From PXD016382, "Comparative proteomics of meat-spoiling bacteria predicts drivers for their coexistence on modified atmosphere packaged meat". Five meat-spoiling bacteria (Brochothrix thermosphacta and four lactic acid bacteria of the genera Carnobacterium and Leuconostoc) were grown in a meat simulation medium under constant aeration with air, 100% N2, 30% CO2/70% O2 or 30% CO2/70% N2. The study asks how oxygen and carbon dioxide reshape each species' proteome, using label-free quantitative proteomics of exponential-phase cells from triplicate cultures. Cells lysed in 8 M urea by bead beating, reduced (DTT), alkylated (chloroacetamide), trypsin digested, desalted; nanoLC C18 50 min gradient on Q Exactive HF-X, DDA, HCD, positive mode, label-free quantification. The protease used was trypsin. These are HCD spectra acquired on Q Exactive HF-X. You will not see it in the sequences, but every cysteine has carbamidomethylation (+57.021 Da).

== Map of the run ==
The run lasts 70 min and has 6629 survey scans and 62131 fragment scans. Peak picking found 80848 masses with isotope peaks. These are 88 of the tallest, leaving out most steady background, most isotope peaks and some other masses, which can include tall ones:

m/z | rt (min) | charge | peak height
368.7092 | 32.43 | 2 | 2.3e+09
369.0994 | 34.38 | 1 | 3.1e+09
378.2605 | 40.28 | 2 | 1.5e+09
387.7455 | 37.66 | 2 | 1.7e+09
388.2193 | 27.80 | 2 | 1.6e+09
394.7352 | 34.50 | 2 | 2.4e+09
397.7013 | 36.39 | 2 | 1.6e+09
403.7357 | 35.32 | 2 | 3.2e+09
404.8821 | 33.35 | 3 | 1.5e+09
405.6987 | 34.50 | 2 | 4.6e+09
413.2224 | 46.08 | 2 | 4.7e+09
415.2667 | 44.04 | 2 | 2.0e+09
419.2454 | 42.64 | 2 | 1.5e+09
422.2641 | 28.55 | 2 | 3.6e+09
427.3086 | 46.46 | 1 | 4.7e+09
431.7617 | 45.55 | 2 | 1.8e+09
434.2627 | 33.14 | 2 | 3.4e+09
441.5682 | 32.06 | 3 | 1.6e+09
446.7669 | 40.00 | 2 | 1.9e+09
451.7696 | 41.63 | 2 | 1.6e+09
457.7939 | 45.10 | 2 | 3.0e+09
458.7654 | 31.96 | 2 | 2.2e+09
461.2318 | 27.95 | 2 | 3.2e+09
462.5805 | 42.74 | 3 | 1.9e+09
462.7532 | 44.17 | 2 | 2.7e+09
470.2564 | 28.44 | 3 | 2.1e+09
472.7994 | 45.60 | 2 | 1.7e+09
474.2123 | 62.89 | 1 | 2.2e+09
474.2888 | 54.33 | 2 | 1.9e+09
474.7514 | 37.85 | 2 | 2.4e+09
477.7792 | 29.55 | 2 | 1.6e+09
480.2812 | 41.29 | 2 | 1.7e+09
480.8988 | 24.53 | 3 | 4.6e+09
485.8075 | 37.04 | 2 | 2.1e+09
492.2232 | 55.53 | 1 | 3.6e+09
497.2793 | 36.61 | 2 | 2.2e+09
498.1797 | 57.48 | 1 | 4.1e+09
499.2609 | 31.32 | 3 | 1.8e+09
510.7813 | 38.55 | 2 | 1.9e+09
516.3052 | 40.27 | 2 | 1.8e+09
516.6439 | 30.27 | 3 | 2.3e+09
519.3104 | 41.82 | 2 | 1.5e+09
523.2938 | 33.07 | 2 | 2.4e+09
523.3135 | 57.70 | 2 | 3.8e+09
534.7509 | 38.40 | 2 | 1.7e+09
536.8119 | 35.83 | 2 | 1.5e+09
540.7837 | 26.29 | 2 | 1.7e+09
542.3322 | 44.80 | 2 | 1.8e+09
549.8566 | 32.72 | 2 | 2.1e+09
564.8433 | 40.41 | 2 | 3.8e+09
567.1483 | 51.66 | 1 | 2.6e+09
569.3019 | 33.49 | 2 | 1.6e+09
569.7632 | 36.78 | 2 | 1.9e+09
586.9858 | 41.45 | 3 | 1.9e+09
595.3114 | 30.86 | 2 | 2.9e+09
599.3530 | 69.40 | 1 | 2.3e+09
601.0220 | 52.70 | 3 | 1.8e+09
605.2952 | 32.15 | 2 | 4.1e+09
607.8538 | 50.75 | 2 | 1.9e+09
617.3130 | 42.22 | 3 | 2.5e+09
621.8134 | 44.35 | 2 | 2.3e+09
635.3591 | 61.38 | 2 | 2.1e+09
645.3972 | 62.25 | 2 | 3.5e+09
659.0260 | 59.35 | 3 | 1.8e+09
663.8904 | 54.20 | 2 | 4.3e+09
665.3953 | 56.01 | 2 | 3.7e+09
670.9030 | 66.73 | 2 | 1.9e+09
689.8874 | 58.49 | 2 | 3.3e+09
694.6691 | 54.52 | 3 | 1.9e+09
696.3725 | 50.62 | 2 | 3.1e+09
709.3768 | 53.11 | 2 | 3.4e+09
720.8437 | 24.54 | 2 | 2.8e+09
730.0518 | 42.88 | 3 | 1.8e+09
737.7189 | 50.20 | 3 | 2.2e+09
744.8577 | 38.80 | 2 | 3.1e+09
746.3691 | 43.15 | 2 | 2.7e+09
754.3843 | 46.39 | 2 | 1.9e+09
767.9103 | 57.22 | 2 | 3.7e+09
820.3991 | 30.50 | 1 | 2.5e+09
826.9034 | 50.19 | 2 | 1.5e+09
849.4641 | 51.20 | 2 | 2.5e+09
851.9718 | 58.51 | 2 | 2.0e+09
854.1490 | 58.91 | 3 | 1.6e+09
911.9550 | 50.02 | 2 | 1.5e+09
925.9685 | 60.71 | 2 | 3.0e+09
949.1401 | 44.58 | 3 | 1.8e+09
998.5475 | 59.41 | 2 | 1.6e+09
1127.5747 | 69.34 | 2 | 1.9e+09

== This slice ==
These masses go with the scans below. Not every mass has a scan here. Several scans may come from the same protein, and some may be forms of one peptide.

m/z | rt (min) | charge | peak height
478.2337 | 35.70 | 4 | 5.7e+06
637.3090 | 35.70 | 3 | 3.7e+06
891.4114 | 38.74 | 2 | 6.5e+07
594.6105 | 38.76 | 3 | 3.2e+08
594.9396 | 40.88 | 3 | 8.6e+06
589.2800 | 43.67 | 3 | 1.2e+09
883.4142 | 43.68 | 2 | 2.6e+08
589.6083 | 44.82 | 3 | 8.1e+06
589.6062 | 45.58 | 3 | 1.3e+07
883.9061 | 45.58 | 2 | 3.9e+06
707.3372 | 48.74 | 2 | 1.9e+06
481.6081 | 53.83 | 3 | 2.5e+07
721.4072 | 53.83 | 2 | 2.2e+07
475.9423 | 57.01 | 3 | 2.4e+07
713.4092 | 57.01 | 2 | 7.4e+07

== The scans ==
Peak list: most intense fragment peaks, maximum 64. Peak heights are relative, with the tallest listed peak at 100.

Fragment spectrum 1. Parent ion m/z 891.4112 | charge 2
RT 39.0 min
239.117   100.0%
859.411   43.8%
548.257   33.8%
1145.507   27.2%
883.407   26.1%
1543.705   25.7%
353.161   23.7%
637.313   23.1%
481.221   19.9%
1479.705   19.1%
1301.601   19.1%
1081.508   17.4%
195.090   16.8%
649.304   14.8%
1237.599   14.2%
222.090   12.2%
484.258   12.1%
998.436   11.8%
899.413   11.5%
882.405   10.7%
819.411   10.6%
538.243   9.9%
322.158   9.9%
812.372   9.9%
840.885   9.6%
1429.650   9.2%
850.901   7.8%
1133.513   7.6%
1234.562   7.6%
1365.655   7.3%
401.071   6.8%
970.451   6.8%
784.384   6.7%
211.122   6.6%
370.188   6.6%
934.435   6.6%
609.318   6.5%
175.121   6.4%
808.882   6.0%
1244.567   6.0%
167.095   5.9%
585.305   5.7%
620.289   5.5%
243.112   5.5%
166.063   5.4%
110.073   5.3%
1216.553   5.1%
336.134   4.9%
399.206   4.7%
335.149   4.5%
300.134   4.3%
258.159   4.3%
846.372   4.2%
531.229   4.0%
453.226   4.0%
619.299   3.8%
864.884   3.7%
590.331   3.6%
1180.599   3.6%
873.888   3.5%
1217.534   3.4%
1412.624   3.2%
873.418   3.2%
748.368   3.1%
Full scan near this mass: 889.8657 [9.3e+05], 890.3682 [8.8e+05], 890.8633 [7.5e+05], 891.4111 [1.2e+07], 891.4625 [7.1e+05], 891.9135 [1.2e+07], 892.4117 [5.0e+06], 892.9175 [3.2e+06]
Fragment ions: {"y1": 175.12, "y2": 322.16, "y4": 548.26, "y5": 649.30, "y6": 812.37, "y7": 883.41, "y8": 998.44, "y9": 1145.51, "y10": 1244.57, "y11": 1301.60, "y12": 1429.65, "y13": 1543.71, "y14 2+": 840.89, "b2": 239.12, "b3": 353.16, "b4": 481.22, "b5": 538.24, "b6": 637.31, "b7": 784.38, "b8": 899.41, "b9": 970.45, "b10": 1133.51, "b11": 1234.56, "y2-CH4SO": 258.16, "y4-CH4SO": 484.26, "y4-NH3": 531.23, "y5-CH4SO": 585.31, "y6-CH4SO": 748.37, "y7-CH4SO": 819.41, "y8-CH4SO": 934.44, "y9-CH4SO": 1081.51, "y11-CH4SO": 1237.60, "y12-CH4SO": 1365.66, "y12-NH3": 1412.62, "y13-CH4SO": 1479.71, "y14-CH4SO 2+": 808.88, "b3-H2O": 335.15, "b3-NH3": 336.13, "b6-H2O": 619.30, "b6-NH3": 620.29, "b11-H2O": 1216.55, "b11-NH3": 1217.53, "a2": 211.12, "a4": 453.23, "a6": 609.32, "parent-CH4SO 2+": 859.41, "parent-H2O 2+": 882.41, "internal NQ": 243.11, "internal NQG": 300.13, "internal NQGV": 399.21, "H immonium": 110.07}
Peptide: THNQGVFDAYTPEM[+15.9949]R, 99%
From: Formate acetyltransferase (pflB, A0AAW9KBM5)

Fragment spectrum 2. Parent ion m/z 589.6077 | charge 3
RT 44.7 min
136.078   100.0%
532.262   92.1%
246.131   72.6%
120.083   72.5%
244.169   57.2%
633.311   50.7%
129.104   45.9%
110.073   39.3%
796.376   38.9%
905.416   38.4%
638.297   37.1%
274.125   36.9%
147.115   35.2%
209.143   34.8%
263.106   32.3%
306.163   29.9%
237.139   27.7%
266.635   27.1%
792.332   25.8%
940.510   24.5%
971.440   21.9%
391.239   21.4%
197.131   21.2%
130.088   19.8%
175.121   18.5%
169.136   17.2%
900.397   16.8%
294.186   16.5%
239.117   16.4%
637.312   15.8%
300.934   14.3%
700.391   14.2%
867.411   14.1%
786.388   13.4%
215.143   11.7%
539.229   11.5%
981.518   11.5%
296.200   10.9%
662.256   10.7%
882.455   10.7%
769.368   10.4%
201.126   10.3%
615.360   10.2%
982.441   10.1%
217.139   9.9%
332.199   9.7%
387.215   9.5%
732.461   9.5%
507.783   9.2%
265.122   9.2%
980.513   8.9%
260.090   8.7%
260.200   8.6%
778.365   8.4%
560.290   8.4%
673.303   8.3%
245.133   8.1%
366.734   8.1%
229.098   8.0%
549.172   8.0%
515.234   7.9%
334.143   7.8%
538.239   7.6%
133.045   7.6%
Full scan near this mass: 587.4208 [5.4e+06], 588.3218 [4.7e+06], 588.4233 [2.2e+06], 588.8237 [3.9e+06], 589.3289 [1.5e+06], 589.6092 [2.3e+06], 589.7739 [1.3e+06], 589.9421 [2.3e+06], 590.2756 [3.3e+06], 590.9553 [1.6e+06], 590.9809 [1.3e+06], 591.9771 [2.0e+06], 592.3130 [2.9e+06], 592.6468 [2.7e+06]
Fragment ions: {"y1": 175.12, "y2": 306.16, "y4": 532.26, "y4 2+": 266.64, "y5": 633.31, "y6": 796.38, "y7": 867.41, "y8": 982.44, "b2": 239.12, "b5": 539.23, "b6": 638.30, "b8": 900.40, "b9": 971.44, "y4-NH3": 515.23, "y6-H2O": 778.37, "internal FD": 263.11, "internal YT": 265.12, "internal FDA": 334.14, "H immonium": 110.07, "F immonium": 120.08, "Y immonium": 136.08}
Peptide: THN[+0.9840]QGVFDAYTPEMR, 80% / THNQ[+0.9840]GVFDAYTPEMR, 15%
The fragments leave the site open.
From: Formate acetyltransferase (pflB, A0AAW9KBM5)

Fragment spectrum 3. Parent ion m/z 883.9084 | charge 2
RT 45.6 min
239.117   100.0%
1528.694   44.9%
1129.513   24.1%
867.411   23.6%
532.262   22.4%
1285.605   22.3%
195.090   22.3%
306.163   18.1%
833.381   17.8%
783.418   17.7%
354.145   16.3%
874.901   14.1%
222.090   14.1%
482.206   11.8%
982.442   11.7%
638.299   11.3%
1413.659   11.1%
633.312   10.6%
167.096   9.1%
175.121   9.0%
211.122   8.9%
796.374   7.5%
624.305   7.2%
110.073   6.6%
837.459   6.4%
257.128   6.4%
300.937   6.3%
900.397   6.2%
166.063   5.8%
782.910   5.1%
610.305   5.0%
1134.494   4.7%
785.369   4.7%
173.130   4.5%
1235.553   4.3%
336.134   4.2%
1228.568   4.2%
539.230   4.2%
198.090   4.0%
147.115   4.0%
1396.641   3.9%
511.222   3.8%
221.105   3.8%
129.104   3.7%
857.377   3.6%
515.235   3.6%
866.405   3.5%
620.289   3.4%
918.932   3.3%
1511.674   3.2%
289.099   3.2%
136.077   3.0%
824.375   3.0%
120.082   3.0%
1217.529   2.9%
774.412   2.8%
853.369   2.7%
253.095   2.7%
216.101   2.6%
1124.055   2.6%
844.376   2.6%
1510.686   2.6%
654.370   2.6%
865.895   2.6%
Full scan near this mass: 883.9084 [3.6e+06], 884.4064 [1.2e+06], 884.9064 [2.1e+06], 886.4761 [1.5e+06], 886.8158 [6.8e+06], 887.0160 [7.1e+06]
Compared with scan 1, this peptide measures about 15.01 Da lighter. Recurring here: scan 1's b2 and y1. Moved by the same mass, divided by the ion's charge: that scan's y13 to 1528.69, y14 2+ to 833.38.
Fragment ions: {"y1": 175.12, "y2": 306.16, "y4": 532.26, "y5": 633.31, "y6": 796.37, "y7": 867.41, "y8": 982.44, "y9": 1129.51, "y11": 1285.61, "y12": 1413.66, "y13": 1528.69, "y14 2+": 833.38, "b2": 239.12, "b3": 354.15, "b4": 482.21, "b5": 539.23, "b6": 638.30, "b7": 785.37, "b8": 900.40, "b10": 1134.49, "b11": 1235.55, "y4-NH3": 515.24, "y12-NH3": 1396.64, "y13-H2O": 1510.69, "y13-NH3": 1511.67, "y14-H2O 2+": 824.38, "b2-H2O": 221.11, "b3-H2O": 336.13, "b6-H2O": 620.29, "b11-H2O": 1217.53, "a2": 211.12, "a6": 610.31, "parent-H2O 2+": 874.90, "internal HN[+0.9840]": 253.10, "H immonium": 110.07, "F immonium": 120.08, "Y immonium": 136.08}
Peptide: THN[+0.9840]QGVFDAYTPEMR, 99%
From: Formate acetyltransferase (pflB, A0AAW9KBM5)

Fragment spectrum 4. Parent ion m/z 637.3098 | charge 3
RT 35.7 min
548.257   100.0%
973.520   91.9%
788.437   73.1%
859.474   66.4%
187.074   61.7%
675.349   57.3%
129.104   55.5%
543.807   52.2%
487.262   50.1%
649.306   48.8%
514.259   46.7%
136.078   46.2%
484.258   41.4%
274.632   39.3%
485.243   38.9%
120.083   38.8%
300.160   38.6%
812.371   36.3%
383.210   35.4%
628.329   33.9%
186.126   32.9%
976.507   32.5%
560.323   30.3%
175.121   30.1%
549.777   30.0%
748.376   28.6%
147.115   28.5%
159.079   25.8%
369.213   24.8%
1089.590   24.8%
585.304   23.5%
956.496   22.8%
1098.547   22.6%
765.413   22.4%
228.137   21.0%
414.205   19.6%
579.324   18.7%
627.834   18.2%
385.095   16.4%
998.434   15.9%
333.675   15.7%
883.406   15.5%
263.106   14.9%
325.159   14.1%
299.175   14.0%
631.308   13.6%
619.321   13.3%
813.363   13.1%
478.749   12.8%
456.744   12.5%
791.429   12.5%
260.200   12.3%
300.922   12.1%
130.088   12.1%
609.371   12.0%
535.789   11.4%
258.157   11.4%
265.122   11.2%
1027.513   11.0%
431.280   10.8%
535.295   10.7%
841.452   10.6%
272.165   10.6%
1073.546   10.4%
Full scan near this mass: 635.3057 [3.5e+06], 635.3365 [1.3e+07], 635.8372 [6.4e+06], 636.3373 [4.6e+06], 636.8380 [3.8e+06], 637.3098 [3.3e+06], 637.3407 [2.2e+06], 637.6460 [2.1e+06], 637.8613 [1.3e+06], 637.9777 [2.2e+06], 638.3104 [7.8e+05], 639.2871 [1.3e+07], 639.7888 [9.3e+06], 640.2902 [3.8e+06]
Against scan 1, the neutral mass is about 128.10 Da heavier. The peaks in common include scan 1's y1, y4, y5, y6, y7 and y8. Moved by the same mass: that scan's b6 to 765.41 (b7 here), b8 to 1027.51 (b9 here), b9 to 1098.55 (b10 here).
Fragment ions: {"y1": 175.12, "y4": 548.26, "y4 2+": 274.63, "y5": 649.31, "y5 2+": 325.16, "y6": 812.37, "y7": 883.41, "y8": 998.43, "b6 2+": 333.68, "b7": 765.41, "b7 2+": 383.21, "b8 2+": 456.74, "b9": 1027.51, "b9 2+": 514.26, "b10": 1098.55, "b10 2+": 549.78, "b11 2+": 631.31, "y2-CH4SO": 258.16, "y4-CH4SO": 484.26, "y5-CH4SO": 585.30, "y6-CH4SO": 748.38, "F immonium": 120.08, "Y immonium": 136.08}
Peptide: KTHNQGVFDAYTPEM[+15.9949]R, 99%
From: Formate acetyltransferase (pflB, A0AAW9KBM5)
Probably mixed in: DALNALDEQKR/2 at m/z 636.84, with b2 187.07, b3 300.16, b4 414.21, y3 431.28, b5 485.24, y4 560.32, y5 675.35, y6 788.44, y7 859.47, y8 973.52

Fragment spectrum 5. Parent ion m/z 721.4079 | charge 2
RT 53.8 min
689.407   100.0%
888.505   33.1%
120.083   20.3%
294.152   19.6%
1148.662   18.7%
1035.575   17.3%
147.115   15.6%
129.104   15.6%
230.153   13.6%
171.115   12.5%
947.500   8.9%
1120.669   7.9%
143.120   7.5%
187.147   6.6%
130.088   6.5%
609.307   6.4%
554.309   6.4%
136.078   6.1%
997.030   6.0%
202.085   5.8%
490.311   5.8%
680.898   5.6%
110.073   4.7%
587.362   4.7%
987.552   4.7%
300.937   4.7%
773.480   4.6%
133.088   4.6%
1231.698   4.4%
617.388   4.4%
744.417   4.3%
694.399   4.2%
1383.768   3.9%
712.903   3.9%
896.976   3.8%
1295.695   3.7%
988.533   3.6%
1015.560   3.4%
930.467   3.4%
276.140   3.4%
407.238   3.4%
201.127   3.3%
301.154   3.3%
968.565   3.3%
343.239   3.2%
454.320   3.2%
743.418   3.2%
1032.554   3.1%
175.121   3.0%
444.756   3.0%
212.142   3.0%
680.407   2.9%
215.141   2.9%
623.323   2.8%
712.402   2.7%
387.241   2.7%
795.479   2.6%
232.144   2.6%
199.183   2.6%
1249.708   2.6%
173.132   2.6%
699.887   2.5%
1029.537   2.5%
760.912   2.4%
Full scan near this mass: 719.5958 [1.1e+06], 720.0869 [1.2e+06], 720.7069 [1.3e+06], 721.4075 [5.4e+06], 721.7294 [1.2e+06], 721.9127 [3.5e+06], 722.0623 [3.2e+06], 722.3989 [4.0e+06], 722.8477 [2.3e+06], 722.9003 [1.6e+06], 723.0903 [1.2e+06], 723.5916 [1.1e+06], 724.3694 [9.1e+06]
Fragment ions: {"y1": 147.12, "y2": 294.15, "y3": 407.24, "y4": 554.31, "b4": 454.32, "b5": 617.39, "b7": 773.48, "b7 2+": 387.24, "b8": 888.51, "b8 2+": 444.76, "b9": 1035.58, "b10": 1148.66, "b11": 1295.70, "y1-H2O": 129.10, "y1-NH3": 130.09, "y2-CH4SO": 230.15, "y2-H2O": 276.14, "y3-CH4SO": 343.24, "y4-CH4SO": 490.31, "b11-CH4SO": 1231.70, "a10": 1120.67, "parent-CH4SO 2+": 689.41, "parent-H2O 2+": 712.40, "F immonium": 120.08, "Y immonium": 136.08, "parent-H2O 2+ isotope": 712.90}
Peptide: RIALYGVDFLM[+15.9949]K, 99%
From: Formate acetyltransferase (pflB, A0AAW9KBM5)

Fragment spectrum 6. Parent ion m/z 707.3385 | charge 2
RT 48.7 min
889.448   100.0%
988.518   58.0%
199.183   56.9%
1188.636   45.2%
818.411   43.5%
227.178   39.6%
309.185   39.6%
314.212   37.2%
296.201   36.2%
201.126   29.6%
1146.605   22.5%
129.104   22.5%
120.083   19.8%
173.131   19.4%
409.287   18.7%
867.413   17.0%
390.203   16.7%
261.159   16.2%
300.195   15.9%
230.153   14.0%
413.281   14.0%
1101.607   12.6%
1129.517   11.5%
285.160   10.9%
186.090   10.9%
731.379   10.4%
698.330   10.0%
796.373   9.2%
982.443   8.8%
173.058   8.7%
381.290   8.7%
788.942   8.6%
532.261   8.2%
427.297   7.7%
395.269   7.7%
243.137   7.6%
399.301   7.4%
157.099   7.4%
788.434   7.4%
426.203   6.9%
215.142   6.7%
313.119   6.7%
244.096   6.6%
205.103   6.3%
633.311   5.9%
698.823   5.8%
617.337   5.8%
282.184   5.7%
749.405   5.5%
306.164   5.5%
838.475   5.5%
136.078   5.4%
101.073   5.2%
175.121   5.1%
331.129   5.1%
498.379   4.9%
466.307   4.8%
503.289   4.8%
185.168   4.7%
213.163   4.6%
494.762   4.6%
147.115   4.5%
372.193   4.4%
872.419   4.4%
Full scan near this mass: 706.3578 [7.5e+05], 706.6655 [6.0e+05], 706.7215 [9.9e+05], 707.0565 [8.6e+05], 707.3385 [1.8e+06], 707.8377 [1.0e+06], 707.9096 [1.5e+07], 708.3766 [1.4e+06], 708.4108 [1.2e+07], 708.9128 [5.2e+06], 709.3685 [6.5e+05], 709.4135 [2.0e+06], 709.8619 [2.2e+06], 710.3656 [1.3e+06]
Compared with scan 3, the neutral mass is about 353.14 Da lighter. The peaks in common include scan 3's y1, y2, y4, y5, y6, y7, y8 and y9. Shifted by that mass: scan 3's b5 to 186.09 (b2 here), b6 to 285.16 (b3 here).
Fragment ions: {"y1": 175.12, "y2": 306.16, "y4": 532.26, "y5": 633.31, "y6": 796.37, "y7": 867.41, "y8": 982.44, "y9": 1129.52, "b2": 186.09, "b3": 285.16, "a1": 101.07, "parent-H2O 2+": 698.33, "parent-NH3 2+": 698.82, "F immonium": 120.08, "Y immonium": 136.08}
Peptide: QGVFDAYTPEMR, 90%
From: Formate acetyltransferase (pflB, A0AAW9KBM5)

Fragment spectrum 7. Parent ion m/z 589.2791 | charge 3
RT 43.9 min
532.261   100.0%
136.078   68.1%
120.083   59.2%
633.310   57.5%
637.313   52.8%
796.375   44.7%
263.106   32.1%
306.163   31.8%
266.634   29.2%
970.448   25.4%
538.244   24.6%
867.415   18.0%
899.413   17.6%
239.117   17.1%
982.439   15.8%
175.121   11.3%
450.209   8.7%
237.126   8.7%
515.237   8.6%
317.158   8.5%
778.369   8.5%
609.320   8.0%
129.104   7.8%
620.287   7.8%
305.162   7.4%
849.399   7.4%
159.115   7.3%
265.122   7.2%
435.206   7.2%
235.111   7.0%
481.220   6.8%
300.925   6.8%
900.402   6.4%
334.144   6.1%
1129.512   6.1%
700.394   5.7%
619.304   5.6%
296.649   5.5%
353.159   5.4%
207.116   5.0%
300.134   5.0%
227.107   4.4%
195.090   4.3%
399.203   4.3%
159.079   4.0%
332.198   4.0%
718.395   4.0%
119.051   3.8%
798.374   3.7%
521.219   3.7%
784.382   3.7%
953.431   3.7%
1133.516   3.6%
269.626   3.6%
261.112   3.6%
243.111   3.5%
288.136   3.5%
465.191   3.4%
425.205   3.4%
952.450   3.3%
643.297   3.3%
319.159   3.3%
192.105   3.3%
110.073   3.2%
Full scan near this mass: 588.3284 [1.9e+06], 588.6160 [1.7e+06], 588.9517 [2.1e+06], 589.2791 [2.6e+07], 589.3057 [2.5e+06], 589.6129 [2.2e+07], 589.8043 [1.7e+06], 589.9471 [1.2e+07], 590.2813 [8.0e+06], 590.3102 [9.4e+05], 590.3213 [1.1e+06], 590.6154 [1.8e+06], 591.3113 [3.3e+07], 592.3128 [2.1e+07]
Relative to scan 3, the neutral mass is about 0.99 Da lighter. Shared peaks include that scan's y1, y2, y4, y5, y6, y7, y8 and y9. Moved by the same mass: scan 3's b3 to 353.16, b4 to 481.22, b5 to 538.24, b6 to 637.31, b7 to 784.38.
Fragment ions: {"y1": 175.12, "y2": 306.16, "y3": 435.21, "y4": 532.26, "y4 2+": 266.63, "y5": 633.31, "y5 2+": 317.16, "y6": 796.38, "y7": 867.42, "y8": 982.44, "y9": 1129.51, "b2": 239.12, "b3": 353.16, "b4": 481.22, "b5": 538.24, "b5 2+": 269.63, "b6": 637.31, "b6 2+": 319.16, "b7": 784.38, "b8": 899.41, "b8 2+": 450.21, "b9": 970.45, "b10": 1133.52, "y4-NH3": 515.24, "y6-H2O": 778.37, "y7-H2O": 849.40, "y7-H2O 2+": 425.21, "b5-NH3": 521.22, "b5-NH3 2+": 261.11, "b6-H2O": 619.30, "b6-NH3": 620.29, "b9-NH3": 953.43, "a6": 609.32, "internal AY-CO": 207.12, "internal PE": 227.11, "internal AY": 235.11, "internal YT-CO": 237.13, "internal NQ": 243.11, "internal FD": 263.11, "internal YT": 265.12, "internal NQG": 300.13, "internal FDA": 334.14, "internal NQGV": 399.20, "H immonium": 110.07, "F immonium": 120.08, "Y immonium": 136.08}
Peptide: THNQGVFDAYTPEMR, 99%
From: Formate acetyltransferase (pflB, A0AAW9KBM5)

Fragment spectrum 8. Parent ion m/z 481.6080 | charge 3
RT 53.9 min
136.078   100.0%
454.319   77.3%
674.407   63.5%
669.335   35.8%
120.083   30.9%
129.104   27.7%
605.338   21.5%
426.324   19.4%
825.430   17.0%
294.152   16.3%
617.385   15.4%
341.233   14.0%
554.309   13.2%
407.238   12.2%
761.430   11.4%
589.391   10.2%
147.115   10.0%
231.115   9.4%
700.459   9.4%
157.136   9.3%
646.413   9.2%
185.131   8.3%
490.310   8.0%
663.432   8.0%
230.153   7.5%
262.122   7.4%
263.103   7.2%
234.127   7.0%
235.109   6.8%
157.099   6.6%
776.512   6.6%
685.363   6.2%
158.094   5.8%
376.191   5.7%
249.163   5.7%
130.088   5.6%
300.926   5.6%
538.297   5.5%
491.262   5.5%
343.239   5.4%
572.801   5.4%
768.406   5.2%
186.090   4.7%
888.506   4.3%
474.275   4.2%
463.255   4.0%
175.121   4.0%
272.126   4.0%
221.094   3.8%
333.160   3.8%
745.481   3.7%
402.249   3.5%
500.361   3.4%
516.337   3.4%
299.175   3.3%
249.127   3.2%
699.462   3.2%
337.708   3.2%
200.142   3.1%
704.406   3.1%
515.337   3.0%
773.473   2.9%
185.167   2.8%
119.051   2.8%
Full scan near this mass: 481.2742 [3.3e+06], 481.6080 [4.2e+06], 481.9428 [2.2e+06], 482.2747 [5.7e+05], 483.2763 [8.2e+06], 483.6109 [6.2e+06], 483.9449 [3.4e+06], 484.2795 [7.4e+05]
Fragment ions: {"y1": 147.12, "y2": 294.15, "y3": 407.24, "y4": 554.31, "y5": 669.34, "y6": 768.41, "y7": 825.43, "b3": 341.23, "b4": 454.32, "b5": 617.39, "b6": 674.41, "b6 2+": 337.71, "b7": 773.47, "b8": 888.51, "y1-H2O": 129.10, "y1-NH3": 130.09, "y2-CH4SO": 230.15, "y3-CH4SO": 343.24, "y4-CH4SO": 490.31, "y5-CH4SO": 605.34, "y6-CH4SO": 704.41, "y6-NH3 2+": 376.19, "y7-CH4SO": 761.43, "a4": 426.32, "a5": 589.39, "a6": 646.41, "a7": 745.48, "internal GV": 157.10, "internal IA-CO": 157.14, "internal IA": 185.13, "internal YG": 221.09, "internal GVD": 272.13, "F immonium": 120.08, "Y immonium": 136.08}
Peptide: RIALYGVDFLM[+15.9949]K selected as M+1, 99%
From: Formate acetyltransferase (pflB, A0AAW9KBM5)

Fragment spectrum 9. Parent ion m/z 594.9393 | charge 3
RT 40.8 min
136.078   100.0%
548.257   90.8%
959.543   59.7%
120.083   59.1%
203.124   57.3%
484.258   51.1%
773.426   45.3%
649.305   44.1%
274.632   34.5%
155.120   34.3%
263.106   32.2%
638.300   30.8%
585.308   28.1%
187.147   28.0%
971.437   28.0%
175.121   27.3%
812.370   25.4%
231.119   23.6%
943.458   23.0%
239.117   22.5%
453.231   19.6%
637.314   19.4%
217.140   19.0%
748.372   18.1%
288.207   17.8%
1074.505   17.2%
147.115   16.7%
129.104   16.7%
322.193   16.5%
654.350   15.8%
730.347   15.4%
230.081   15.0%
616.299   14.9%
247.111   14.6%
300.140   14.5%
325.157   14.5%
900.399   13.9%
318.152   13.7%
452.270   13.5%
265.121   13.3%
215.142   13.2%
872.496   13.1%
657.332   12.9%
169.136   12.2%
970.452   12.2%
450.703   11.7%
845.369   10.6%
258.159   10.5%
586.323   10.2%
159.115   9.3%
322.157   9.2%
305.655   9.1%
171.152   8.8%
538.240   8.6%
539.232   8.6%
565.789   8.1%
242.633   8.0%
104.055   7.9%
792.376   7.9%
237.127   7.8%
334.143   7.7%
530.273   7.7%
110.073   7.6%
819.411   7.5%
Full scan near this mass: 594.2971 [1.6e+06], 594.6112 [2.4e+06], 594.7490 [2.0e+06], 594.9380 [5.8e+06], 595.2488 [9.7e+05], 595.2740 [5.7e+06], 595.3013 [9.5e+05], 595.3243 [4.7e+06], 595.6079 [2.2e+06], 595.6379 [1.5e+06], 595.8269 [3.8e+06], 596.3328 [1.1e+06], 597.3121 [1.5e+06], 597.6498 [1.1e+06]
Compared with scan 1, this peptide measures about 0.99 Da heavier. The peaks in common include that scan's b2, y1, y2, y4, y5 and y6. Moved by the same mass: that scan's b5 to 539.23, b6 to 638.30, b8 to 900.40, b9 to 971.44.
Fragment ions: {"y1": 175.12, "y2": 322.16, "y4": 548.26, "y4 2+": 274.63, "y5": 649.31, "y5 2+": 325.16, "y6": 812.37, "b2": 239.12, "b5": 539.23, "b6": 638.30, "b8": 900.40, "b8 2+": 450.70, "b9": 971.44, "y2-CH4SO": 258.16, "y4-CH4SO": 484.26, "y4-CH4SO 2+": 242.63, "y5-CH4SO": 585.31, "y6-CH4SO": 748.37, "y7-CH4SO": 819.41, "internal FDA": 334.14, "M immonium": 104.06, "H immonium": 110.07, "F immonium": 120.08, "Y immonium": 136.08}
Peptide: THN[+0.9840]QGVFDAYTPEM[+15.9949]R, 80% / THNQ[+0.9840]GVFDAYTPEM[+15.9949]R, 15%
The fragments leave the site open.
From: Formate acetyltransferase (pflB, A0AAW9KBM5)

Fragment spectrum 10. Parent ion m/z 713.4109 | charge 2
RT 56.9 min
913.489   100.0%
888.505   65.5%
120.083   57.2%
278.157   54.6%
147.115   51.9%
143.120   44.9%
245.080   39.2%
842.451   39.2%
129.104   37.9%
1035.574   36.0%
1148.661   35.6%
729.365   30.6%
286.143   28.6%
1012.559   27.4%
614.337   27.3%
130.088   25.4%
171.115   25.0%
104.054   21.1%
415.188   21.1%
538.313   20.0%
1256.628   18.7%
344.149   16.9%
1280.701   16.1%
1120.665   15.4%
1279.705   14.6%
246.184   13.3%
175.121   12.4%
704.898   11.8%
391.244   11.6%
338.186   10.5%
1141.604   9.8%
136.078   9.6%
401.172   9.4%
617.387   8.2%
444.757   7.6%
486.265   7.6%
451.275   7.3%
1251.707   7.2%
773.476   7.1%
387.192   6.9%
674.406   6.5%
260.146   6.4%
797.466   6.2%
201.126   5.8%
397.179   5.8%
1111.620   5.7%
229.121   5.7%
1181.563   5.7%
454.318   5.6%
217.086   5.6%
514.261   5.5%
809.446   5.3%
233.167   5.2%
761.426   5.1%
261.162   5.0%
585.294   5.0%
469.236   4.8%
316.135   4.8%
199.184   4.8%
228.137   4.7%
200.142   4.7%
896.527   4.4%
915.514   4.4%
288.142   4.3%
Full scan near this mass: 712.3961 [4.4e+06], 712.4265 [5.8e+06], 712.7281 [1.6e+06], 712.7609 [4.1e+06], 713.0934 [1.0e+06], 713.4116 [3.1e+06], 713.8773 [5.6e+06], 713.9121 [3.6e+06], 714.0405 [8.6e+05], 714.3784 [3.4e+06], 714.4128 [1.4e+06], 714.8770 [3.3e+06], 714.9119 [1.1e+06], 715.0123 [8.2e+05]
Against scan 5, the neutral mass is about 15.99 Da lighter. Recurring here: scan 5's b4, b5, b7, b8, b8 2+, b9, b10 and y1. Moved by the same mass: scan 5's b11 to 1279.71, y2 to 278.16, y3 to 391.24, y4 to 538.31.
Fragment ions: {"y1": 147.12, "y2": 278.16, "y3": 391.24, "y4": 538.31, "b4": 454.32, "b5": 617.39, "b6": 674.41, "b7": 773.48, "b8": 888.51, "b8 2+": 444.76, "b9": 1035.57, "b10": 1148.66, "b11": 1279.71, "y1-H2O": 129.10, "y1-NH3": 130.09, "y2-H2O": 260.15, "y11-H2O": 1251.71, "a10": 1120.67, "parent-NH3 2+": 704.90, "M immonium": 104.05, "F immonium": 120.08, "Y immonium": 136.08, "b11 isotope": 1280.70}
Peptide: RIALYGVDFLMK, 99%
From: Formate acetyltransferase (pflB, A0AAW9KBM5)
Probably mixed in: GIDEVALDYIYR/2 at m/z 713.88, with b2 171.12, y1 175.12, b3 286.14, y2 338.19, b4 415.19, y3 451.28, b5 514.26, b6 585.29, y4 614.34, y5 729.37, y6 842.45, y7 913.49, y8 1012.56, y9 1141.60, y10 1256.63

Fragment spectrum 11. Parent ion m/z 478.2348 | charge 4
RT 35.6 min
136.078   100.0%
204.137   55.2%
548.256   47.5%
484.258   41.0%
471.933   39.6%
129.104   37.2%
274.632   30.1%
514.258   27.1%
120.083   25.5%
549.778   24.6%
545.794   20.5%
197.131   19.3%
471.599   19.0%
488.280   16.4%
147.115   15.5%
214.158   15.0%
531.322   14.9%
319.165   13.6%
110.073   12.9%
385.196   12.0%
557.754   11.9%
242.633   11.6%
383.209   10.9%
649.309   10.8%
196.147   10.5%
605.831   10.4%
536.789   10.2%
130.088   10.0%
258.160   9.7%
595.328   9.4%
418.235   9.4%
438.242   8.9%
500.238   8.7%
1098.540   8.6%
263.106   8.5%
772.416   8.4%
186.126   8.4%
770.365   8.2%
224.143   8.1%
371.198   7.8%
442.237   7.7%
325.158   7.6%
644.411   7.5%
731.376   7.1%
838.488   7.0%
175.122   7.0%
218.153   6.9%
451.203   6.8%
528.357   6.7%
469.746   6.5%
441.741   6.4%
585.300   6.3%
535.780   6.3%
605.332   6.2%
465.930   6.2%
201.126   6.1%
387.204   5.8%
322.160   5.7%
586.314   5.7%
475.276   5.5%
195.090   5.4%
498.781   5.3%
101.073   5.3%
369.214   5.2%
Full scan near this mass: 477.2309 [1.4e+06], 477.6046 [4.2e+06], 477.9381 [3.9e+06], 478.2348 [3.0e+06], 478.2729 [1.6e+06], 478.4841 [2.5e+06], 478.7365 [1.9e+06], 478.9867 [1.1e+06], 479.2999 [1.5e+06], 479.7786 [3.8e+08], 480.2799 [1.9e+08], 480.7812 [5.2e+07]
The same neutral mass as scan 4, at another charge and at about the same time. The peaks in common include that scan's b9 2+, b10, b10 2+, y1, y4, y4 2+, y5 and y5 2+.
Fragment ions: {"y1": 175.12, "y2": 322.16, "y3": 451.20, "y4": 548.26, "y4 2+": 274.63, "y5": 649.31, "y5 2+": 325.16, "b7 2+": 383.21, "b9 2+": 514.26, "b10": 1098.54, "b10 2+": 549.78, "y2-CH4SO": 258.16, "y3-CH4SO": 387.20, "y4-CH4SO": 484.26, "y4-CH4SO 2+": 242.63, "Q immonium": 101.07, "H immonium": 110.07, "F immonium": 120.08, "Y immonium": 136.08}
Peptide: KTHNQGVFDAYTPEM[+15.9949]R, 99%
From: Formate acetyltransferase (pflB, A0AAW9KBM5)

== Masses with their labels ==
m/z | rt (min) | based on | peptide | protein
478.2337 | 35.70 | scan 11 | KTHNQGVFDAYTPEM[+15.9949]R | pflB
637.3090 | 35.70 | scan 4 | KTHNQGVFDAYTPEM[+15.9949]R | pflB
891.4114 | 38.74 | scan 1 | THNQGVFDAYTPEM[+15.9949]R | pflB
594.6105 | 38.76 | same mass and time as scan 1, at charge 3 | THNQGVFDAYTPEM[+15.9949]R | pflB
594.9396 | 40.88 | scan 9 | THN[+0.9840]QGVFDAYTPEM[+15.9949]R (site uncertain) | pflB
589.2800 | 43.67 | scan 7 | THNQGVFDAYTPEMR | pflB
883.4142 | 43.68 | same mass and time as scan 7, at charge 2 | THNQGVFDAYTPEMR | pflB
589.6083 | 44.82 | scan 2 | THN[+0.9840]QGVFDAYTPEMR (site uncertain) | pflB
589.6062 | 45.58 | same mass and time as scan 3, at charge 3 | THN[+0.9840]QGVFDAYTPEMR | pflB
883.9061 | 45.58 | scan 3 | THN[+0.9840]QGVFDAYTPEMR | pflB
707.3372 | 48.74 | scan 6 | QGVFDAYTPEMR | pflB
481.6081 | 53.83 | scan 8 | RIALYGVDFLM[+15.9949]K selected as M+1 | pflB
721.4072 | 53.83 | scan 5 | RIALYGVDFLM[+15.9949]K | pflB
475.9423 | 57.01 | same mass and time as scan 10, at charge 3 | RIALYGVDFLMK | pflB
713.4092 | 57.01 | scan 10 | RIALYGVDFLMK | pflB

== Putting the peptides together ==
- Scans 1, 2, 3, 4, 5, 6, 7, 8, 9, 10 and 11: 4 peptides of Formate acetyltransferase (pflB, A0AAW9KBM5). These scans cover residues 135-150 and 176-187 of its 748 residues.